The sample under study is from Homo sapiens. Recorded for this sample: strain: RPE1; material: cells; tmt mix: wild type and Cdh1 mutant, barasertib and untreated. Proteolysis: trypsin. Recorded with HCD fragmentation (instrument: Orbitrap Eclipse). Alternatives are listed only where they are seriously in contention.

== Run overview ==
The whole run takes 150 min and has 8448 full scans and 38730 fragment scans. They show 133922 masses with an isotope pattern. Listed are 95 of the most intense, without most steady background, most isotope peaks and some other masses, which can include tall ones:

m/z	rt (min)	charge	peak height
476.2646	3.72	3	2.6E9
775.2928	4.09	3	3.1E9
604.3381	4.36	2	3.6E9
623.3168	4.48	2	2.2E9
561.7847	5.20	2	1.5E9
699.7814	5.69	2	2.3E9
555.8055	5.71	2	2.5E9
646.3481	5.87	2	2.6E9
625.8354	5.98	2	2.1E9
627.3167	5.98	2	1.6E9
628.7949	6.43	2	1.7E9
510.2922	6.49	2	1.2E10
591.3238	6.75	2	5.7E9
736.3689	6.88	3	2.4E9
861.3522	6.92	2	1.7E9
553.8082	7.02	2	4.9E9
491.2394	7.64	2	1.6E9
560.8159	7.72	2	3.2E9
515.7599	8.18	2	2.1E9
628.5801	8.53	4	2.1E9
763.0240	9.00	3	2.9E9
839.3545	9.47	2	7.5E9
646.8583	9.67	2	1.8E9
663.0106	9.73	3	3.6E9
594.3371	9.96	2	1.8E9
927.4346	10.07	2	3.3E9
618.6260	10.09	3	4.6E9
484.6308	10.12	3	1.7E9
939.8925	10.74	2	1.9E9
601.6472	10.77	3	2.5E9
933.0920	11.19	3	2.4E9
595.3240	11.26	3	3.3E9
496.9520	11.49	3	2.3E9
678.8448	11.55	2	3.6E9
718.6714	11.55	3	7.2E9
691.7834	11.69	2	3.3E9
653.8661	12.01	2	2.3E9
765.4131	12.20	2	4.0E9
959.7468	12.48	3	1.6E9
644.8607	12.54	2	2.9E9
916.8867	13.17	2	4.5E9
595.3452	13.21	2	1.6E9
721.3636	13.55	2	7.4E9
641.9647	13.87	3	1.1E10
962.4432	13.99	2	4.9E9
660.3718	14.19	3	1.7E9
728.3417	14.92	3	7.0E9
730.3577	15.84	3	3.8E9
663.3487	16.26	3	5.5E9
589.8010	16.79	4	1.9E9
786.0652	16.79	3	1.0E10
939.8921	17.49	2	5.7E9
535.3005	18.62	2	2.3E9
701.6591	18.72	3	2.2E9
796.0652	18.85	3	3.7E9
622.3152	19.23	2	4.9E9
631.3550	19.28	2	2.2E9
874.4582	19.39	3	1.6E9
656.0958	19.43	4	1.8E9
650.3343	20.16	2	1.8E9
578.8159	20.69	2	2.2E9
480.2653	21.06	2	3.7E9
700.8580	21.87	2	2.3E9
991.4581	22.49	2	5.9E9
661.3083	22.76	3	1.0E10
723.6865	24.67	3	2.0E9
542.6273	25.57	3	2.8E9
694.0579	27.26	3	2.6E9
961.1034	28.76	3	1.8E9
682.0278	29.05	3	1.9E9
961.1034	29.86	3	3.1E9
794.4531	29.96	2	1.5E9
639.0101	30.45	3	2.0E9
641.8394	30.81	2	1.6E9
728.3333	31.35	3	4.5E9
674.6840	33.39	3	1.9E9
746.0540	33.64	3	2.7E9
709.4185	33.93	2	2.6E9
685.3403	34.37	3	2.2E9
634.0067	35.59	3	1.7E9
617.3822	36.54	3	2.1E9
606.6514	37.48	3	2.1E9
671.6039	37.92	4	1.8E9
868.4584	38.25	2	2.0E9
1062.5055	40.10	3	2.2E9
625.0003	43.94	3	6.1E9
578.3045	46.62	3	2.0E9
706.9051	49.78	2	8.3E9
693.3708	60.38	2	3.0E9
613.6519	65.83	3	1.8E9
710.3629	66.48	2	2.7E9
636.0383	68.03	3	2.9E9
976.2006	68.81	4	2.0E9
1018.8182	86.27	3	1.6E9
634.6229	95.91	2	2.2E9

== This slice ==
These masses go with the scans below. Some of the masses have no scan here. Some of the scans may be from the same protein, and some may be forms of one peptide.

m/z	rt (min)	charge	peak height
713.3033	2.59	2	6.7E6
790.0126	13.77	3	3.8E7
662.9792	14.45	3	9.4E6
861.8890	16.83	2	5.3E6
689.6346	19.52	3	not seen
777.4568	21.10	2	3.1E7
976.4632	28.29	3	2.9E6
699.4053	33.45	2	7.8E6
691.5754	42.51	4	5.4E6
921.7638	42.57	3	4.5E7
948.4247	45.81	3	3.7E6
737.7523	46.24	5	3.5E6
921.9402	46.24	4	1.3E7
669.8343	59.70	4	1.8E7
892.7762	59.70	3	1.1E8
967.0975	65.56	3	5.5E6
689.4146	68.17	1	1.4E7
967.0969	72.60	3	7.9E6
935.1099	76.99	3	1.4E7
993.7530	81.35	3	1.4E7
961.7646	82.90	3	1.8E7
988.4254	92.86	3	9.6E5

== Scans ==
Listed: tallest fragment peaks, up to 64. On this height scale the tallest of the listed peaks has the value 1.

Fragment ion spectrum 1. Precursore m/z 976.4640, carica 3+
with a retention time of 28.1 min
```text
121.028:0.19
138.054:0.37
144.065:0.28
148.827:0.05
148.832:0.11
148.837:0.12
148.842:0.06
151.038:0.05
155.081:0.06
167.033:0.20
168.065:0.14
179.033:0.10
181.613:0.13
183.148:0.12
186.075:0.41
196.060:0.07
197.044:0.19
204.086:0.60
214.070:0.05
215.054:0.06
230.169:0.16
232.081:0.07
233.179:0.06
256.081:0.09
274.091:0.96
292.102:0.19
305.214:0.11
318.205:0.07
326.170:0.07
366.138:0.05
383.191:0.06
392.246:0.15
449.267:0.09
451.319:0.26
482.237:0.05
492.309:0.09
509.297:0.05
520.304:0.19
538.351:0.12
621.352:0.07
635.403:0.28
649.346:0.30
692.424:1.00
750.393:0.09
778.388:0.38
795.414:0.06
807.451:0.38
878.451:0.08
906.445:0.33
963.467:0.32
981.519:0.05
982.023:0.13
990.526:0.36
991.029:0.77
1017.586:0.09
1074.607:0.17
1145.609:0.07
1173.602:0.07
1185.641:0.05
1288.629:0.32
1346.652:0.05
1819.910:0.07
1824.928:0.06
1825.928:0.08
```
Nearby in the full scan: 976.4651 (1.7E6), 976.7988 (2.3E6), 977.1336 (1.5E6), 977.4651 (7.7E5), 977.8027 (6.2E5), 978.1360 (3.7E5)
Assigned peaks:
  138.054 oxonium HexNAc fragment
  144.065 oxonium HexNAc fragment
  155.081 int GP
  168.065 oxonium HexNAc-2H2O
  186.075 oxonium HexNAc-H2O
  204.086 oxonium HexNAc
  274.091 oxonium NeuAc-H2O
  292.102 oxonium NeuAc
  305.214 tag ion
  318.205 y3(2+)
  326.170 int PID
  366.138 oxonium HexHexNAc
  383.191 int GPID
  392.246 b1
  449.267 b2
  451.319 y1
  492.309 a3
  509.297 y7(2+)
  520.304 b3
  538.351 y2
  621.352 a4
  635.403 y3
  649.346 b4
  692.424 y4
  750.393 a5
  778.388 b5
  807.451 y5
  878.451 a6
  906.445 b6
  963.467 b7
  990.526 Y0(2+)
  991.029 Y0(2+) iso1
  1017.586 y7
  1074.607 y8
  1145.609 a9
  1173.602 b9
  1185.641 y9-NH3
  1288.629 b10
Assignment: [+304.2071]-SGAEEQGPIDGPSK[+304.2071], carrying O-linked sugar of composition HexNAc1Hex1NeuAc2 (+947.323 Da) at an undetermined site 90%

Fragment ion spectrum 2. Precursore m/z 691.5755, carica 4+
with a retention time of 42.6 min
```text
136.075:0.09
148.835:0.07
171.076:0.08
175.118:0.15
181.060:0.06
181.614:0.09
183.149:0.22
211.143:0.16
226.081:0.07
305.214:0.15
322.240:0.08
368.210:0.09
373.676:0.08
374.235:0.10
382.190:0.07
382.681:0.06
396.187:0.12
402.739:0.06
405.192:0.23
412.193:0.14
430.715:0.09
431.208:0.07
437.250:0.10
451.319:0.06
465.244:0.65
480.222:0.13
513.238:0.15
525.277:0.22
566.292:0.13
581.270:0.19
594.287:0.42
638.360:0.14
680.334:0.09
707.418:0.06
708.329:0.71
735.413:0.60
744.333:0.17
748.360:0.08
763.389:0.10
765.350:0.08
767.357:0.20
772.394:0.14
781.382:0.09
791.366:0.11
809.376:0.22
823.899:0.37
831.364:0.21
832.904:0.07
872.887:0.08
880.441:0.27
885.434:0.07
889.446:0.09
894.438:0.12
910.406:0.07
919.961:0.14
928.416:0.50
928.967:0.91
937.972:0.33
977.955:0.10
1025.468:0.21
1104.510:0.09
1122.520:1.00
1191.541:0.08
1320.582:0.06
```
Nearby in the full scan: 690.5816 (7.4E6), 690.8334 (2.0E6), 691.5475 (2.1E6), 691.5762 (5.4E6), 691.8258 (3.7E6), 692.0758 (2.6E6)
Assigned peaks:
  136.075 Imm-Y
  175.118 y1
  183.149 int PL-CO
  211.143 int PL
  305.214 tag ion
  437.250 a1
  465.244 b1
  480.222 y4
  513.238 y9(2+)
  566.292 a2
  581.270 y5
  594.287 b2
  680.334 a3
  708.329 b3
  744.333 y6
  767.357 y14-H3PO4(2+)
  772.394 b11-H3PO4(2+)
  781.382 a4
  791.366 b4-H2O
  809.376 b4
  823.899 y15-H3PO4(2+)
  831.364 y7
  872.887 y15(2+)
  880.441 y16-H3PO4(2+)
  910.406 y8-H2O
  928.416 y8
  928.967 y17-H3PO4(2+)
  977.955 y17(2+)
  1025.468 y9
  1104.510 y10-H2O
  1122.520 y10
  1191.541 y11-H3PO4
  1320.582 y12-H3PO4
Assignment: [+304.2071]-C[+57.0215]ENTPLIGRES[+79.9663]PPPSYTSSMR 99%

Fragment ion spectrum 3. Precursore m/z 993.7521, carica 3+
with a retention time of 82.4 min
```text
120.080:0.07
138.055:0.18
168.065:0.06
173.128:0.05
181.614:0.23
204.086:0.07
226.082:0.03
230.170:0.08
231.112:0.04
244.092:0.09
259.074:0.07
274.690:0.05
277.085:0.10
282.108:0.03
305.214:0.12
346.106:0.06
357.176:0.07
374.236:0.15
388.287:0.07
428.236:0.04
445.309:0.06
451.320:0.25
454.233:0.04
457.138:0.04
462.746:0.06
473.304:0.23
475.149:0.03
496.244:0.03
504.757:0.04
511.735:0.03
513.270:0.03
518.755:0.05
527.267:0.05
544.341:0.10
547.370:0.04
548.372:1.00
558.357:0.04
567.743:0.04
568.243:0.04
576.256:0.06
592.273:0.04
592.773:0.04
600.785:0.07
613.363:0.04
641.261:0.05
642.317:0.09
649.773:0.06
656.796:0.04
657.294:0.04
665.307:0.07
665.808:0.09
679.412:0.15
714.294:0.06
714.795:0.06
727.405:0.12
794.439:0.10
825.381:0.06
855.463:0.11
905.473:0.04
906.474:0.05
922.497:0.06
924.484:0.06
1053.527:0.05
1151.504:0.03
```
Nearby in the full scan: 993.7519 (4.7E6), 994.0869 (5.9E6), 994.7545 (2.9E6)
Assigned peaks:
  120.080 Imm-F
  274.690 y2(2+)
  305.214 tag ion
  357.176 int LQD
  451.320 y1
  473.304 b2-H3PO4
  544.341 b3-H3PO4
  548.372 y2
  642.317 b3
  679.412 y3
  794.439 y4
  825.381 b5-H3PO4
  905.473 y5-NH3
  922.497 y5
Assignment: [+304.2071]-S[+79.9663]VAS[+79.9663]NQSEM[+15.9949]EFS[+79.9663]SLQDMPK[+304.2071] 25%; or [+304.2071]-S[+79.9663]VAS[+79.9663]NQS[+79.9663]EM[+15.9949]EFSSLQDMPK[+304.2071] 20%; or [+304.2071]-S[+79.9663]VAS[+79.9663]NQSEM[+15.9949]EFSS[+79.9663]LQDMPK[+304.2071] 20%; or [+304.2071]-S[+79.9663]VASNQS[+79.9663]EM[+15.9949]EFS[+79.9663]SLQDMPK[+304.2071] 10%; or anything else 25%

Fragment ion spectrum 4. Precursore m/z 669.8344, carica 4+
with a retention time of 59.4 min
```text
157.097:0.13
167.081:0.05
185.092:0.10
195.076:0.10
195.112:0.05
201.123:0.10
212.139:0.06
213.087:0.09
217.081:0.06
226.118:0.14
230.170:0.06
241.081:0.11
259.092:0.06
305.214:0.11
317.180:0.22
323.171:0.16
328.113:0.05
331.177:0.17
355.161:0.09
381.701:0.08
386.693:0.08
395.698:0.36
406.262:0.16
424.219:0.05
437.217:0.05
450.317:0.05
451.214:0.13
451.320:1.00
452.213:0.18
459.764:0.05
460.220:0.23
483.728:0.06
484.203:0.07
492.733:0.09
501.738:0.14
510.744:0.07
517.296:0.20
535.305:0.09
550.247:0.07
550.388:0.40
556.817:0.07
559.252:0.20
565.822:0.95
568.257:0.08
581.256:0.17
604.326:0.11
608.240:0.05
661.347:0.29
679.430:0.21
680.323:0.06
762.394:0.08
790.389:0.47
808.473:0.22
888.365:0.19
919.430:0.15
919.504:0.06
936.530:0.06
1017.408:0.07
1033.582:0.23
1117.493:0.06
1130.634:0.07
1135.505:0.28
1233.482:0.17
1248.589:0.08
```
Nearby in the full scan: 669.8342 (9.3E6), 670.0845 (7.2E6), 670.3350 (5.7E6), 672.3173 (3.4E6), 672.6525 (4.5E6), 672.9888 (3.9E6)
Assigned peaks:
  157.097 int SP-CO
  167.081 int SP-H2O
  185.092 int SP
  195.112 int PP
  201.123 int IS
  217.081 int TD
  226.118 int PQ
  241.081 int EE-H2O
  259.092 int EE
  305.214 tag ion
  323.171 int PPQ
  355.161 int PQE
  406.262 b1
  451.320 y1
  452.213 int PPQE
  459.764 y5-H2O(2+)
  484.203 int PQEE
  517.296 y6(2+)
  535.305 b2
  550.388 y2
  556.817 y7-H2O(2+)
  565.822 y7(2+)
  581.256 int PPQEE
  604.326 b3-H3PO4
  661.347 b4-H3PO4
  679.430 y3
  680.323 int PPQEEV
  790.389 b5-H3PO4
  808.473 y4
  888.365 b5
  919.430 b6-H3PO4
  919.504 y5-NH3
  936.530 y5
  1017.408 b6
  1033.582 y6
  1130.634 y7
  1135.505 b8-H3PO4
  1233.482 b8
  1248.589 b9-H3PO4
Assignment: [+304.2071]-TES[+79.9663]GEETDLISPPQEEVK[+304.2071] 99%

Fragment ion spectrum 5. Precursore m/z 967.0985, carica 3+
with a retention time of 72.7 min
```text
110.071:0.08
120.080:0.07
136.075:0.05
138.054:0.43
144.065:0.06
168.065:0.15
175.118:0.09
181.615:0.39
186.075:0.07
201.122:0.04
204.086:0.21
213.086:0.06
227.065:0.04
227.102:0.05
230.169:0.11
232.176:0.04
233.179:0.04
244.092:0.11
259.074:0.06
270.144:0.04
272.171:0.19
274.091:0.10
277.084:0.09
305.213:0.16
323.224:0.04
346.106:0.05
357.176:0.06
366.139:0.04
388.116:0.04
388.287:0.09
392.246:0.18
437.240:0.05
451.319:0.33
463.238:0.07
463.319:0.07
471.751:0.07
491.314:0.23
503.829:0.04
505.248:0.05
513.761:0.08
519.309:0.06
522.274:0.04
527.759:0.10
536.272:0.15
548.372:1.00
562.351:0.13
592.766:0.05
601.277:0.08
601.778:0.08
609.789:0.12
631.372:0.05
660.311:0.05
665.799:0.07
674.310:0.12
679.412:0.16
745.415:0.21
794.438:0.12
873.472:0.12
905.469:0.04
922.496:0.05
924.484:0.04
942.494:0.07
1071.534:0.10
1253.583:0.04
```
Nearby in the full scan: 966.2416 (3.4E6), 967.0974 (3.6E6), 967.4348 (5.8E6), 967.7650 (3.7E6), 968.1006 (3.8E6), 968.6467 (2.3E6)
Assigned peaks:
  120.080 Imm-F
  305.213 tag ion
  357.176 int LQD
  392.246 b1
  451.319 y1
  463.319 a2
  491.314 b2
  548.372 y2
  562.351 b3
  631.372 b4-H3PO4
  679.412 y3
  745.415 b5-H3PO4
  794.438 y4
  873.472 b6-H3PO4
  905.469 y5-NH3
  922.496 y5
Assignment: [+304.2071]-SVAS[+79.9663]NQS[+79.9663]EM[+15.9949]EFSSLQDMPK[+304.2071] 50%; or [+304.2071]-SVAS[+79.9663]NQSEM[+15.9949]EFS[+79.9663]SLQDMPK[+304.2071] 30%; or [+304.2071]-SVAS[+79.9663]NQSEM[+15.9949]EFSS[+79.9663]LQDMPK[+304.2071] 15%

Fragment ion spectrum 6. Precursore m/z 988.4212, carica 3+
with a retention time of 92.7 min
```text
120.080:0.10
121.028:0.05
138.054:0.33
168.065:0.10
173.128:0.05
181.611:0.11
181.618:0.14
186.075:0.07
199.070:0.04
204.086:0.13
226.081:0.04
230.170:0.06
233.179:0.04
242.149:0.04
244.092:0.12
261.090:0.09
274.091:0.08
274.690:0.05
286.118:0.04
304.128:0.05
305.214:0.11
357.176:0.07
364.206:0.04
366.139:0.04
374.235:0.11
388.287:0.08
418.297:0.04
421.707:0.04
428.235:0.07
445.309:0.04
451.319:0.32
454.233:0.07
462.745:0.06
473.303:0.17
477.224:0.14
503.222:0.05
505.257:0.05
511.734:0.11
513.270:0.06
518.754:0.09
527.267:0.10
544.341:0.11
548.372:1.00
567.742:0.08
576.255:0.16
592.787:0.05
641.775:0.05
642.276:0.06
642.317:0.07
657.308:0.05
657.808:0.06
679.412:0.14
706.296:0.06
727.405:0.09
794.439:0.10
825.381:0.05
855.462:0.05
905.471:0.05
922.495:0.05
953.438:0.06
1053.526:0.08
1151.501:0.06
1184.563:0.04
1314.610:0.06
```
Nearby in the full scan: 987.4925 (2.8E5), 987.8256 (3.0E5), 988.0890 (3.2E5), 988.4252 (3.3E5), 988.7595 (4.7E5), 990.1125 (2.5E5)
Assigned peaks:
  120.080 Imm-F
  274.690 y2(2+)
  305.214 tag ion
  357.176 int LQD
  451.319 y1
  473.303 b2-H3PO4
  544.341 b3-H3PO4
  548.372 y2
  642.317 b3
  679.412 y3
  794.439 y4
  825.381 b5-H3PO4
  905.471 y5-NH3
  922.495 y5
  953.438 b6-H3PO4
Assignment: [+304.2071]-S[+79.9663]VAS[+79.9663]NQS[+79.9663]EMEFSSLQDMPK[+304.2071] 50%; or [+304.2071]-S[+79.9663]VAS[+79.9663]NQSEMEFS[+79.9663]SLQDMPK[+304.2071] 25%; or [+304.2071]-S[+79.9663]VAS[+79.9663]NQSEMEFSS[+79.9663]LQDMPK[+304.2071] 20%

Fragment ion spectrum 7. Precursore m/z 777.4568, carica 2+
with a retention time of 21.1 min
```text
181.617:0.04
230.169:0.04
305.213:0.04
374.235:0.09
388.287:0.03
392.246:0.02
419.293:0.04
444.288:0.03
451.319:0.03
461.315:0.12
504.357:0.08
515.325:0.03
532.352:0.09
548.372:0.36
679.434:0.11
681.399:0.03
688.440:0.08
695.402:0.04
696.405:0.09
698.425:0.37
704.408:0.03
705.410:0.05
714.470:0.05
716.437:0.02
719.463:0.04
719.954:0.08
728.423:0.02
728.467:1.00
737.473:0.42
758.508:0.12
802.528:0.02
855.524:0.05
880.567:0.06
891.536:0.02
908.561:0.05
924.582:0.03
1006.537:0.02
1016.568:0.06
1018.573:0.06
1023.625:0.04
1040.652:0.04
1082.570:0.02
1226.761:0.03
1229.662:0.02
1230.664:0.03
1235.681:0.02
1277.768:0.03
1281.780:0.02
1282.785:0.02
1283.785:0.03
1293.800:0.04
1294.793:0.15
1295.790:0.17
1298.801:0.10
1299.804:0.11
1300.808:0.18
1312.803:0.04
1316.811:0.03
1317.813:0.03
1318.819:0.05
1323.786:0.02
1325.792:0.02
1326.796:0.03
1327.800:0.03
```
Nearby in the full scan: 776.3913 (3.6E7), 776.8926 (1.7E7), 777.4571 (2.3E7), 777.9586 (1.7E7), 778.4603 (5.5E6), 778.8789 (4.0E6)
Assigned peaks:
  305.213 tag ion
  451.319 y1
  461.315 b1
  504.357 a2
  515.325 b2-NH3
  532.352 b2
  548.372 y2
  698.425 b4-H3PO4
  728.467 parent-H3PO4(2+)
  758.508 y4
  908.561 b6-H3PO4
  924.582 y6-H3PO4
  1006.537 b6
Assignment: [+304.2071]-RAPS[+79.9663]PLPK[+304.2071] 99%

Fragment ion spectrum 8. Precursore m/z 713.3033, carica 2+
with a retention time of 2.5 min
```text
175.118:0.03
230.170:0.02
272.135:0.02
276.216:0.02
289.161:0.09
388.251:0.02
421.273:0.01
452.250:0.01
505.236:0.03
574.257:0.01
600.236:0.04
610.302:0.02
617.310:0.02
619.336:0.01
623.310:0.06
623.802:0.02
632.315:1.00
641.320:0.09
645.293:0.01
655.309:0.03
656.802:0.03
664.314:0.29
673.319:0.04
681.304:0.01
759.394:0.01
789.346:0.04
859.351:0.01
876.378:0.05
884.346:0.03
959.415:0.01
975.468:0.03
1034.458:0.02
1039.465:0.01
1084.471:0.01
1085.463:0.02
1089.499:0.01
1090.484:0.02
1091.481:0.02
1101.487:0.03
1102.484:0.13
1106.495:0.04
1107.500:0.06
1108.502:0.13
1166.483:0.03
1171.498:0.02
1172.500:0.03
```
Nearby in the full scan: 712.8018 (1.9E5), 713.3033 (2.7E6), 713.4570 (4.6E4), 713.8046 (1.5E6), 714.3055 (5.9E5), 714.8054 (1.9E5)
Assigned peaks:
  175.118 y1
  272.135 y2-NH3
  289.161 y2
  452.250 b1
  505.236 y4
  574.257 y5-H3PO4
  619.336 b4-CH4SO
  645.293 y6-H3PO4
  664.314 parent-H3PO4(2+)
  681.304 parent-CH4SO(2+)
  789.346 y8-H3PO4
  876.378 y9-H3PO4
  1039.465 b8-H3PO4
Assignment: [+304.2071]-M[+15.9949]SGSAS[+79.9663]SENR 90%; or [+304.2071]-M[+15.9949]SGS[+79.9663]ASSENR 5%

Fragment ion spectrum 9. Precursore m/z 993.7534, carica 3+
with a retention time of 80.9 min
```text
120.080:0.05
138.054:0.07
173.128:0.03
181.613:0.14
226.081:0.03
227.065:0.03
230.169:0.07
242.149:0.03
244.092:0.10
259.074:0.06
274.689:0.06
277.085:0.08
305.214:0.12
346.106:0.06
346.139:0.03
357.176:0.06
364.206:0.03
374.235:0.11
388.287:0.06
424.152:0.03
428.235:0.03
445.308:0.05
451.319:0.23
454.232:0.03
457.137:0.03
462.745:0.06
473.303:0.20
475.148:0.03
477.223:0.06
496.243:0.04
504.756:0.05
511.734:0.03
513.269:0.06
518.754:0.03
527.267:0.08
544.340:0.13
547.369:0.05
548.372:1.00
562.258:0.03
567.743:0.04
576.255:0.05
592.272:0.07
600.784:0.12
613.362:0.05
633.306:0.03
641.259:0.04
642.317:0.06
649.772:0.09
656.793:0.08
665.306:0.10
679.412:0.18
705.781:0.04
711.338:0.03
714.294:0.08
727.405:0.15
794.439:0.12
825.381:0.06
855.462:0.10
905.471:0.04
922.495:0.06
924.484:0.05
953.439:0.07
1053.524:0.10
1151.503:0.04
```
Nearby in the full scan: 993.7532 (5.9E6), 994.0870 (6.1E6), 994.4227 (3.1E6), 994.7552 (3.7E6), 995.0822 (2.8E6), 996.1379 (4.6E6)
Assigned peaks:
  120.080 Imm-F
  242.149 int LQ
  244.092 int QD
  259.074 int EM[+15.9949]-H2O
  274.689 y2(2+)
  277.085 int EM[+15.9949]
  305.214 tag ion
  357.176 int LQD
  424.152 int M[+15.9949]EF
  451.319 y1
  473.303 b2-H3PO4
  544.340 b3-H3PO4
  548.372 y2
  642.317 b3
  679.412 y3
  711.338 b4-H3PO4
  794.439 y4
  825.381 b5-H3PO4
  905.471 y5-NH3
  922.495 y5
  953.439 b6-H3PO4
Assignment: [+304.2071]-S[+79.9663]VAS[+79.9663]NQSEM[+15.9949]EFS[+79.9663]SLQDMPK[+304.2071] 40%; or [+304.2071]-S[+79.9663]VAS[+79.9663]NQS[+79.9663]EM[+15.9949]EFSSLQDMPK[+304.2071] 30%; or [+304.2071]-S[+79.9663]VAS[+79.9663]NQSEM[+15.9949]EFSS[+79.9663]LQDMPK[+304.2071] 25%

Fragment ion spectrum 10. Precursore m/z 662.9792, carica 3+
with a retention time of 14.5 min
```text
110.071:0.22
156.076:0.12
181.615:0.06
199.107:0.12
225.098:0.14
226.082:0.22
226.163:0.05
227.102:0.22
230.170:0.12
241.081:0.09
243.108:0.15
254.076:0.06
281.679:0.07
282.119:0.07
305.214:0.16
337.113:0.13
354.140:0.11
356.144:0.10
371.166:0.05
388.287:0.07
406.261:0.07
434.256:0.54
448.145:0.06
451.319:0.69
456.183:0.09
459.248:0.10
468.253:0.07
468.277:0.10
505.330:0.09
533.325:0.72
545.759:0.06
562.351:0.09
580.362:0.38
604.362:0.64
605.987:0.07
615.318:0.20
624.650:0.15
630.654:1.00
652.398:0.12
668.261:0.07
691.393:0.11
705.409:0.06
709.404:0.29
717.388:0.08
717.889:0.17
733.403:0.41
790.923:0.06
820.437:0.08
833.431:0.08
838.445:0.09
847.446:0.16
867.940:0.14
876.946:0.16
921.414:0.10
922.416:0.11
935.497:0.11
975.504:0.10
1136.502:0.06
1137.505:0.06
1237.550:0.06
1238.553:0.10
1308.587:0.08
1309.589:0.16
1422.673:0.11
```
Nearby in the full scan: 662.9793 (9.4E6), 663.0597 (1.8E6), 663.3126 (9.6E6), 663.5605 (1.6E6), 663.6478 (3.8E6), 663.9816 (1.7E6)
Assigned peaks:
  110.071 Imm-H
  156.076 y1
  225.098 y2-H2O
  243.108 y2
  282.119 y3-H2O
  305.214 tag ion
  456.183 y5-H3PO4
  468.277 b1
  652.398 b3
  668.261 y12(2+)
  717.388 b10(2+)
  921.414 y9-H3PO4
  922.416 y9-H3PO4 iso1
  1136.502 y11-H3PO4
  1137.505 y11-H3PO4 iso1
  1237.550 y12-H3PO4
  1308.587 y13-H3PO4
Assignment: [+304.2071]-YLATSQPRPDS[+79.9663]SGSH 40%; or [+304.2071]-YLATSQPRPDSS[+79.9663]GSH 35%; or [+304.2071]-YLATSQPRPDSSGS[+79.9663]H 10%

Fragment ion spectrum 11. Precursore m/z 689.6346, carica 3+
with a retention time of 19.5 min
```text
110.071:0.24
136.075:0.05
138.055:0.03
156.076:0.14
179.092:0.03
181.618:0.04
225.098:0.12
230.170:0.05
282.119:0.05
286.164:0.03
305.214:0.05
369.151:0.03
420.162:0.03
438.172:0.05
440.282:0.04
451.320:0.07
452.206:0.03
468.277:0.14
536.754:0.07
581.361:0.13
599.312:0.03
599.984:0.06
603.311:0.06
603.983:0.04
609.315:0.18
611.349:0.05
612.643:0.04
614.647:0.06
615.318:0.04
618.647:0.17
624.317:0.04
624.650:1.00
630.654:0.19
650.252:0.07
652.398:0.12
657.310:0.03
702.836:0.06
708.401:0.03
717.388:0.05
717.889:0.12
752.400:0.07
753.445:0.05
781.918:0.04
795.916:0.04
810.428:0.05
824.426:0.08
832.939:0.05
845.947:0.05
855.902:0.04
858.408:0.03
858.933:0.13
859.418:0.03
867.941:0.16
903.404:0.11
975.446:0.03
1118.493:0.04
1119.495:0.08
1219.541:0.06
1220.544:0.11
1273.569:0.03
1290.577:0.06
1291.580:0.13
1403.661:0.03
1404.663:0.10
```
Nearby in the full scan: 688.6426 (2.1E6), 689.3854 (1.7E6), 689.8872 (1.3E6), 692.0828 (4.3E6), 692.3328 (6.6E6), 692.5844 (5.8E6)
Assigned peaks:
  110.071 Imm-H
  136.075 Imm-Y
  156.076 y1
  225.098 y2-H3PO4
  282.119 y3-H3PO4
  305.214 tag ion
  369.151 y4-H3PO4
  440.282 a1
  468.277 b1
  581.361 b2
  611.349 b8(2+)
  652.398 b3
  717.388 b10(2+)
  753.445 b4
Assignment: [+304.2071]-YLATSQPRPDS[+79.9663]SGS[+79.9663]H 75%; or [+304.2071]-YLATSQPRPDS[+79.9663]S[+79.9663]GSH 10%; or [+304.2071]-YLATSQPRPDSS[+79.9663]GS[+79.9663]H 10%

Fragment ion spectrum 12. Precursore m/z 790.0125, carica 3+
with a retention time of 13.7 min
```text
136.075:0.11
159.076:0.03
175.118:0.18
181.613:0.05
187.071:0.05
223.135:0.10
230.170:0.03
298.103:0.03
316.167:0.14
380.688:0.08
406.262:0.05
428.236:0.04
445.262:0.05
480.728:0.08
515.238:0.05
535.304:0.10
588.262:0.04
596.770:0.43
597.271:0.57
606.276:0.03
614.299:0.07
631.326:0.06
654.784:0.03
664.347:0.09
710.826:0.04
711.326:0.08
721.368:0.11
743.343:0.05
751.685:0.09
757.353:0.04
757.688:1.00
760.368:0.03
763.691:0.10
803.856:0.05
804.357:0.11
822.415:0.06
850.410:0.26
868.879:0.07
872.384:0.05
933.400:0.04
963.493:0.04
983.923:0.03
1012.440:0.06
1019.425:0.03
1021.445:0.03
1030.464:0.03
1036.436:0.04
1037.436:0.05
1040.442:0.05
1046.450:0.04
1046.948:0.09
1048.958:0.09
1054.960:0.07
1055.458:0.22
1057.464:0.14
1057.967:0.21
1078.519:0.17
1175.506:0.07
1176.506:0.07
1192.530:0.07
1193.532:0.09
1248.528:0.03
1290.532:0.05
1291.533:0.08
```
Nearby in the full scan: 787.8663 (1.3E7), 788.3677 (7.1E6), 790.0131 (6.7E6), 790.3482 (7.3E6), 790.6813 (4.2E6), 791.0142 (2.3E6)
Assigned peaks:
  136.075 Imm-Y
  175.118 y1
  223.135 y3(2+)
  316.167 y5(2+)
  380.688 y6(2+)
  406.262 b1
  428.236 y3-NH3
  445.262 y3
  480.728 y8(2+)
  515.238 y9-H3PO4(2+)
  535.304 b2
  596.770 y10-H3PO4(2+)
  597.271 y10-H3PO4(2+) iso1
  614.299 y5-NH3
  631.326 y5
  664.347 b3
  710.826 y12-H3PO4(2+)
  721.368 b4
  743.343 y6-NH3
  757.353 parent-H3PO4(3+)
  760.368 y6
  803.856 y14-H3PO4(2+)
  822.415 a5
  850.410 b5
  872.384 y7-NH3
  963.493 b6
  1078.519 b7
  1192.530 y10-H3PO4
  1193.532 y10-H3PO4 iso1
Assignment: [+304.2071]-TEEGEIDYS[+79.9663]AEEGENRR 99%

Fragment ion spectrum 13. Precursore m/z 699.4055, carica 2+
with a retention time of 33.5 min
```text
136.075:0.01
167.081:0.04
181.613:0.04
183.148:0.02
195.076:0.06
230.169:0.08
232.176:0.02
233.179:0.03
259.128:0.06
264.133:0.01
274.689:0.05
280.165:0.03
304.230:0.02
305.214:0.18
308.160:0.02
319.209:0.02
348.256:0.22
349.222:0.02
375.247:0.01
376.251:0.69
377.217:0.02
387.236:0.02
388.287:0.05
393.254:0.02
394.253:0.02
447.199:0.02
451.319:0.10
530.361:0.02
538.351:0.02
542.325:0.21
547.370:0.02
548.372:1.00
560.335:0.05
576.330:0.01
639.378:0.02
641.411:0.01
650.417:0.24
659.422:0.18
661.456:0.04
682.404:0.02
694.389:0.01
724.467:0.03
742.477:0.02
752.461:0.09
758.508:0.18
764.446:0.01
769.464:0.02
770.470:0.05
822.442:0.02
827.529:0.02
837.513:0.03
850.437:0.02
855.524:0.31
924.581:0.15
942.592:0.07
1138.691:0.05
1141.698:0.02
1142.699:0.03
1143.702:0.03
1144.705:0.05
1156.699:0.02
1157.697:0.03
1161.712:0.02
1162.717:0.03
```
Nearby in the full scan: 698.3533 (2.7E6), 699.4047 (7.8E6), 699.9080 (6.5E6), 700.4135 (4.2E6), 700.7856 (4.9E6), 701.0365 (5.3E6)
Relative to scan 7, the neutral mass is about 156.10 Da lighter. The peaks in common include that scan's y1, y2 and y4. Moved by the same mass: that scan's b2 to 376.251 (b1 here), b6 to 850.437 (b5 here).
Assigned peaks:
  305.214 tag ion
  348.256 a1
  376.251 b1
  451.319 y1
  530.361 y2-H2O
  542.325 b3-H3PO4
  548.372 y2
  639.378 b4-H3PO4
  650.417 parent-H3PO4(2+)
  661.456 y3
  752.461 b5-H3PO4
  758.508 y4
  822.442 a5
  827.529 y5-H3PO4
  850.437 b5
  924.581 y6-H3PO4
Assignment: [+304.2071]-APS[+79.9663]PLPK[+304.2071] 99%

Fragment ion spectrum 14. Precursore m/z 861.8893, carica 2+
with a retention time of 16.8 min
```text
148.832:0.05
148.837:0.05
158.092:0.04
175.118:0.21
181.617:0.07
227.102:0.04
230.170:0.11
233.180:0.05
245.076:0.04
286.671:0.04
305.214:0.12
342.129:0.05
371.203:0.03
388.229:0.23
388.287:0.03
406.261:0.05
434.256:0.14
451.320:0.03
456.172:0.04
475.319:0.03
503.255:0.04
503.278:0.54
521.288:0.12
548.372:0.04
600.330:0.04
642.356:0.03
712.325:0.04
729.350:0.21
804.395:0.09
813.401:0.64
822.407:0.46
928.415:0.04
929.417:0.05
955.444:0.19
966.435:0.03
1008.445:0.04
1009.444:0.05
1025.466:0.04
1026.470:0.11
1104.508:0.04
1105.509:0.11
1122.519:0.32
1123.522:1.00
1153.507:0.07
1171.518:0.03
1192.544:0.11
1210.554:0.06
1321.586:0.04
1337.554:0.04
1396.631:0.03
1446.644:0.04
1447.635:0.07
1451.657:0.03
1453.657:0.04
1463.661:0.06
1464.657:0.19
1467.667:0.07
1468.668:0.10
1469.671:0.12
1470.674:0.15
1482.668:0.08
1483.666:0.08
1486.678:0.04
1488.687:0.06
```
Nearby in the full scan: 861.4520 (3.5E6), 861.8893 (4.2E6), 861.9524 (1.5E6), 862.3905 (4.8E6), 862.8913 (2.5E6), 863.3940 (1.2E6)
Compared with scan 2, the neutral mass is about 1040.51 Da lighter. The peaks in common include that scan's y1, y8, y9 and y10.
Assigned peaks:
  158.092 y1-NH3
  175.118 y1
  305.214 tag ion
  406.261 a1
  434.256 b1
  503.278 b2-H3PO4
  600.330 b3-H3PO4
  928.415 y8
  929.417 y8 iso1
  1008.445 y9-NH3
  1025.466 y9
  1104.508 y10-H2O
  1122.519 y10
Assignment: [+304.2071]-ES[+79.9663]PPPSYTSSMR 90%

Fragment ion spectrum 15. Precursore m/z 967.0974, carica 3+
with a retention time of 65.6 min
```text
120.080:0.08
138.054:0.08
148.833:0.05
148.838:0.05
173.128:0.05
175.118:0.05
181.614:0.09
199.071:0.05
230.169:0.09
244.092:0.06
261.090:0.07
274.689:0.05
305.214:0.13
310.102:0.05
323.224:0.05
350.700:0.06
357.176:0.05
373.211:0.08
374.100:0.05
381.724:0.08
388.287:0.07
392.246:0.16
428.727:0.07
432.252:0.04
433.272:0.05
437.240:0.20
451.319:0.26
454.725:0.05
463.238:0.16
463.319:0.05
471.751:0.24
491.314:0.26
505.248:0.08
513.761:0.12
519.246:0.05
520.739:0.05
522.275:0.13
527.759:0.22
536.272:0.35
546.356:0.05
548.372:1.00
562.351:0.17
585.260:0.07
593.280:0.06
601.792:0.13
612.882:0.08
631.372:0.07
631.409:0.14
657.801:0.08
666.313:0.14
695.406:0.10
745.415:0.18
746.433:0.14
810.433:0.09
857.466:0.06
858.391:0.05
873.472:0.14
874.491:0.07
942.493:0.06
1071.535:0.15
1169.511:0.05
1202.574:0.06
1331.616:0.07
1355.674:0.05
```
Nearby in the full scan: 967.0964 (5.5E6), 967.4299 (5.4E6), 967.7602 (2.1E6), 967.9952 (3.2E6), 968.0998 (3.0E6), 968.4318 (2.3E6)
Assigned peaks:
  120.080 Imm-F
  274.689 y2(2+)
  305.214 tag ion
  357.176 int LQD
  392.246 b1
  451.319 y1
  463.319 a2
  491.314 b2
  548.372 y2
  562.351 b3
  631.372 b4-H3PO4
  631.409 y3-CH4SO
  695.406 y3
  745.415 b5-H3PO4
  746.433 y4-CH4SO
  810.433 y4
  873.472 b6-H3PO4
  874.491 y5-CH4SO
  1169.511 b8-H3PO4
  1355.674 y9-NH3
Assignment: [+304.2071]-SVAS[+79.9663]NQS[+79.9663]EMEFSSLQDM[+15.9949]PK[+304.2071] 98%

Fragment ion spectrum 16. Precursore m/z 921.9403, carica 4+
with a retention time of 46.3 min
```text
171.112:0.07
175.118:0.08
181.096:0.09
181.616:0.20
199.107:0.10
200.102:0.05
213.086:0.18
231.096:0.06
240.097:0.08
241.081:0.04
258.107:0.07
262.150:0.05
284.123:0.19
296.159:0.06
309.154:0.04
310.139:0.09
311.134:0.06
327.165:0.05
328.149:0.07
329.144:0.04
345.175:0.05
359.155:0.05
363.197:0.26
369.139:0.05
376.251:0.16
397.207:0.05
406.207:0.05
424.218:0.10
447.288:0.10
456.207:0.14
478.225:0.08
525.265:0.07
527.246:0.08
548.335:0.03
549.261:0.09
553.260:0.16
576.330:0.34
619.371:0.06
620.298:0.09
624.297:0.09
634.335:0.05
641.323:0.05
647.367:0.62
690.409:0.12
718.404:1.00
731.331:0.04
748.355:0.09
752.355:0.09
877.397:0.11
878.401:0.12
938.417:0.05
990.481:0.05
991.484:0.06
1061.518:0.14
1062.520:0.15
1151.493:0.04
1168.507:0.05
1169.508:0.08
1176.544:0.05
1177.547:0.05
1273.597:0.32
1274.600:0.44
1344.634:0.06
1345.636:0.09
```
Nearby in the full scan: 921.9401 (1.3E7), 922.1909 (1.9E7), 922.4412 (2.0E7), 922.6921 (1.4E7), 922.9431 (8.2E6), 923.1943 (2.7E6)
Assigned peaks:
  171.112 int PT-CO
  175.118 y1
  181.096 int PT-H2O
  199.107 int PT
  200.102 int AQ
  213.086 int PD
  231.096 int ET
  240.097 int QE-H2O
  258.107 int QE
  262.150 y2
  284.123 int APD
  296.159 int PPT
  309.154 int PTQ-H2O
  310.139 int TEP-H2O
  311.134 int QEA-H2O
  327.165 int PTQ
  328.149 int TEP
  329.144 int QEA
  359.155 int TQE
  363.197 y3
  376.251 b1
  397.207 int PDAL
  424.218 int PPTQ
  447.288 b2
  456.207 int PTQE
  478.225 y4
  527.246 int PTQEA
  548.335 a3
  549.261 y5
  553.260 int PPTQE
  576.330 b3
  619.371 a4
  620.298 y6
  624.297 int PPTQEA
  647.367 b4
  690.409 a5
  718.404 b5
  731.331 y7-NH3
  748.355 y7
  877.397 y8
  878.401 y8 iso1
  990.481 y9
  991.484 y9 iso1
  1061.518 y10
  1062.520 y10 iso1
  1176.544 y11
  1177.547 y11 iso1
  1273.597 y12
  1274.600 y12 iso1
  1344.634 y13
  1345.636 y13 iso1
Assignment: [+304.2071]-AAEAAPPTQEAQGETEPTEQAPDALEQAADTSR 99%

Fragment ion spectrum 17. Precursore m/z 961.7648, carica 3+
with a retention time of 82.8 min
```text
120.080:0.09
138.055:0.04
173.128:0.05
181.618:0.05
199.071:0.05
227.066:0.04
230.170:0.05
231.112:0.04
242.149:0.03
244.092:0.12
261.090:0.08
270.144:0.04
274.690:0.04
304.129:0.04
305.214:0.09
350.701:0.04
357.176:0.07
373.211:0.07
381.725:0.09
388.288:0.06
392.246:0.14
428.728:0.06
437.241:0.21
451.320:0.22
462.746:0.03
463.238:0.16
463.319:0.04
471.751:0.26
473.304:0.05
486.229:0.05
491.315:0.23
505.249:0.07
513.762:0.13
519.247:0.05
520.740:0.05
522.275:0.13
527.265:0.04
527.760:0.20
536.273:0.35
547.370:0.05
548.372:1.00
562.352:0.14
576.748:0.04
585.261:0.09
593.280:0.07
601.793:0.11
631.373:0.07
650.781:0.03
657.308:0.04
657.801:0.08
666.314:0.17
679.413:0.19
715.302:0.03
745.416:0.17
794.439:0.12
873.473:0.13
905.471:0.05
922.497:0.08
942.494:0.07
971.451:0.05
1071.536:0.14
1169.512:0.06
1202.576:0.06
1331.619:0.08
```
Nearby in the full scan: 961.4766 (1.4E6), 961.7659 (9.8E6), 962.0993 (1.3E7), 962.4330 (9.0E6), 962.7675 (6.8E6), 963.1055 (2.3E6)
Relative to scan 15, the neutral mass is about 16.00 Da lighter. Shared peaks include that scan's b1, b2, b3, y1, y2 and y2(2+). Shifted by that mass: that scan's y3 to 679.413, y4 to 794.439.
Assigned peaks:
  120.080 Imm-F
  242.149 int LQ
  244.092 int QD
  261.090 int EM
  274.690 y2(2+)
  305.214 tag ion
  357.176 int LQD
  392.246 b1
  451.320 y1
  463.319 a2
  473.304 b2-H2O
  491.315 b2
  548.372 y2
  562.352 b3
  631.373 b4-H3PO4
  679.413 y3
  745.416 b5-H3PO4
  794.439 y4
  873.473 b6-H3PO4
  905.471 y5-NH3
  922.497 y5
  971.451 b6
  1169.512 b8-H3PO4
Assignment: [+304.2071]-SVAS[+79.9663]NQS[+79.9663]EMEFSSLQDMPK[+304.2071] 99%

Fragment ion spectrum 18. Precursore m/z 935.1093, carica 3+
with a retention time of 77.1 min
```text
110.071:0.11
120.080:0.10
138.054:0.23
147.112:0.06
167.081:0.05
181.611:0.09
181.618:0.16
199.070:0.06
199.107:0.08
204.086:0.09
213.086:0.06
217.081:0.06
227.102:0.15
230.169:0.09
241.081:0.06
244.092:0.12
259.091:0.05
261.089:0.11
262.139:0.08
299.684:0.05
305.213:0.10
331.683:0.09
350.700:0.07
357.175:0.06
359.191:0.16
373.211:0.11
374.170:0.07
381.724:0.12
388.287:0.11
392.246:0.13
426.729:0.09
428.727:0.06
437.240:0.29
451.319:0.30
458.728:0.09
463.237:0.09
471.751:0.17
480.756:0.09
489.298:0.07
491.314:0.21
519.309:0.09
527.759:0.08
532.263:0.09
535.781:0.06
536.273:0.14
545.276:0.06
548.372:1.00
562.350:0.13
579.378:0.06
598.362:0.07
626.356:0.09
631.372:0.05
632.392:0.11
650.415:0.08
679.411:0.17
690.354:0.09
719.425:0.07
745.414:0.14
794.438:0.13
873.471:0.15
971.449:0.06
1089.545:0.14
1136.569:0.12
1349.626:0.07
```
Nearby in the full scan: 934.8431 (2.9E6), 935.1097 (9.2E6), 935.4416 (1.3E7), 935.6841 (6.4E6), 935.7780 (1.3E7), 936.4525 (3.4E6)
Relative to scan 17, the neutral mass is about 79.97 Da lighter. The peaks in common include that scan's b1, b2, b3, b6, y1, y2, y3 and y4.
Assigned peaks:
  120.080 Imm-F
  305.213 tag ion
  357.175 int LQD
  392.246 b1
  451.319 y1
  491.314 b2
  548.372 y2
  562.350 b3
  631.372 b4-H3PO4
  679.411 y3
  745.414 b5-H3PO4
  794.438 y4
  873.471 b6-H3PO4
  971.449 b6
  1089.545 b8-H3PO4
  1349.626 b10-H3PO4
Assignment: [+304.2071]-SVAS[+79.9663]NQSEMEFSSLQDMPK[+304.2071] 99%

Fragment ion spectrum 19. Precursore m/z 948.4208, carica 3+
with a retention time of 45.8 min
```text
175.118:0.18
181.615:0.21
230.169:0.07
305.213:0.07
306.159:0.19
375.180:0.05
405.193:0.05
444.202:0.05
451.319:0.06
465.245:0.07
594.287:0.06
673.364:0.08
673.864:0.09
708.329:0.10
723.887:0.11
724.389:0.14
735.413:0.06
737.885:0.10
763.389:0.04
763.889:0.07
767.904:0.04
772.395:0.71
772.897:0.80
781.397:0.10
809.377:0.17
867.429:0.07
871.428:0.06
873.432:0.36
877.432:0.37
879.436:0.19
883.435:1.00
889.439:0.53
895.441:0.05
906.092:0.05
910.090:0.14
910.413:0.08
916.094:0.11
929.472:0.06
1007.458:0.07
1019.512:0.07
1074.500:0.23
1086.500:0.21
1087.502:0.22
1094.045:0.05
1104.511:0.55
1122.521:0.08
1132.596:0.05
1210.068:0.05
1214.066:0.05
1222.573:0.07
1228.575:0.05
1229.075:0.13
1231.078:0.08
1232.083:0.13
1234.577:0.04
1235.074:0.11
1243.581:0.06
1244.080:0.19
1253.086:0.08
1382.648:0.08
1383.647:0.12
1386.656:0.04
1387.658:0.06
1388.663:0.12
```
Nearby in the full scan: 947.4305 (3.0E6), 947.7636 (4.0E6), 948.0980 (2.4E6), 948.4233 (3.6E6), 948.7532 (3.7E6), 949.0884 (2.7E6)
Against scan 2, this peptide measures about 79.97 Da heavier. The peaks in common include scan 2's b1, b2, b3, b4 and y1.
Assigned peaks:
  175.118 y1
  305.213 tag ion
  306.159 y2
  375.180 y3-H3PO4
  465.245 b1
  594.287 b2
  673.364 b9(2+)
  673.864 b9(2+) iso1
  708.329 b3
  737.885 b10(2+)
  772.395 b11-H3PO4(2+)
  772.897 b11-H3PO4(2+) iso1
  809.377 b4
  910.413 y8-H3PO4
  1007.458 y9-H3PO4
  1019.512 b6
  1104.511 y10-H3PO4
  1132.596 b7
Assignment: [+304.2071]-C[+57.0215]ENTPLIGRES[+79.9663]PPPSYTSS[+79.9663]MR 75%; or [+304.2071]-C[+57.0215]ENTPLIGRES[+79.9663]PPPSYTS[+79.9663]SMR 10%; or [+304.2071]-C[+57.0215]ENTPLIGRES[+79.9663]PPPS[+79.9663]YTSSMR 10%

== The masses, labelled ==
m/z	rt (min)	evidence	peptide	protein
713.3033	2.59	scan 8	[+304.2071]-M[+15.9949]SGSAS[+79.9663]SENR (site uncertain)	TGOLN2
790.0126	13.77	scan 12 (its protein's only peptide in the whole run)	[+304.2071]-TEEGEIDYS[+79.9663]AEEGENRR	HNRNPLL (rests on one peptide)
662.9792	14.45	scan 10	[+304.2071]-YLATSQPRPDS[+79.9663]SGSH (site uncertain)	TTYH3
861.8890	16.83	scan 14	[+304.2071]-ES[+79.9663]PPPSYTSSMR	TTYH3
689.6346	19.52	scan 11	[+304.2071]-YLATSQPRPDS[+79.9663]SGS[+79.9663]H (site uncertain)	TTYH3
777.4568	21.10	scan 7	[+304.2071]-RAPS[+79.9663]PLPK[+304.2071]	UBAC1
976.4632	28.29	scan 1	[+304.2071]-SGAEEQGPIDGPSK[+304.2071] plus O-linked sugar of composition HexNAc1Hex1NeuAc2 (+947.323 Da), site not determined	TGOLN2
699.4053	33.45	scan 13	[+304.2071]-APS[+79.9663]PLPK[+304.2071]	UBAC1
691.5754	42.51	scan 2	[+304.2071]-C[+57.0215]ENTPLIGRES[+79.9663]PPPSYTSSMR	TTYH3
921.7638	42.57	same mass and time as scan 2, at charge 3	[+304.2071]-C[+57.0215]ENTPLIGRES[+79.9663]PPPSYTSSMR	TTYH3
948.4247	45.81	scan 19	[+304.2071]-C[+57.0215]ENTPLIGRES[+79.9663]PPPSYTSS[+79.9663]MR (site uncertain)	TTYH3
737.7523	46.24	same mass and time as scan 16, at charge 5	[+304.2071]-AAEAAPPTQEAQGETEPTEQAPDALEQAADTSR	CCAR2
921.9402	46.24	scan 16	[+304.2071]-AAEAAPPTQEAQGETEPTEQAPDALEQAADTSR	CCAR2
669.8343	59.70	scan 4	[+304.2071]-TES[+79.9663]GEETDLISPPQEEVK[+304.2071]	TGOLN2
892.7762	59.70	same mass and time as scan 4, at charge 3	[+304.2071]-TES[+79.9663]GEETDLISPPQEEVK[+304.2071]	TGOLN2
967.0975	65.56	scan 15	[+304.2071]-SVAS[+79.9663]NQS[+79.9663]EMEFSSLQDM[+15.9949]PK[+304.2071]	CCAR2
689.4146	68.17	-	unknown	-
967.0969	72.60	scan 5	[+304.2071]-SVAS[+79.9663]NQS[+79.9663]EM[+15.9949]EFSSLQDMPK[+304.2071] (site uncertain)	CCAR2
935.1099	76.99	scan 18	[+304.2071]-SVAS[+79.9663]NQSEMEFSSLQDMPK[+304.2071]	CCAR2
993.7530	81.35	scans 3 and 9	[+304.2071]-S[+79.9663]VAS[+79.9663]NQSEM[+15.9949]EFS[+79.9663]SLQDMPK[+304.2071] (site uncertain)	CCAR2
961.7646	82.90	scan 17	[+304.2071]-SVAS[+79.9663]NQS[+79.9663]EMEFSSLQDMPK[+304.2071]	CCAR2
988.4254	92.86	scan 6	[+304.2071]-S[+79.9663]VAS[+79.9663]NQS[+79.9663]EMEFSSLQDMPK[+304.2071] (site uncertain)	CCAR2

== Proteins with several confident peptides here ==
- Scans 1, 4 and 8: 3 peptides of Trans-Golgi network integral membrane protein 2 (TGOLN2, O43493). These scans cover residues 224-237, 296-313 and 346-355 of its 437 residues.
- Scans 2, 10, 11, 14 and 19: 3 peptides of Protein tweety homolog 3 (TTYH3, Q9C0H2). These scans cover residues 486-506 and 509-523 of its 523 residues.
- Scans 5, 6, 9, 15, 16, 17 and 18: 2 peptides of Cell cycle and apoptosis regulator protein 2 (CCAR2, Q8N163). These scans cover residues 447-479 and 675-693 of its 923 residues. Scan 3 may belong here too.
- Scans 7 and 13: 2 peptides of Ubiquitin-associated domain-containing protein 1 (UBAC1, Q9BSL1). These scans cover residues 95-102 of its 405 residues.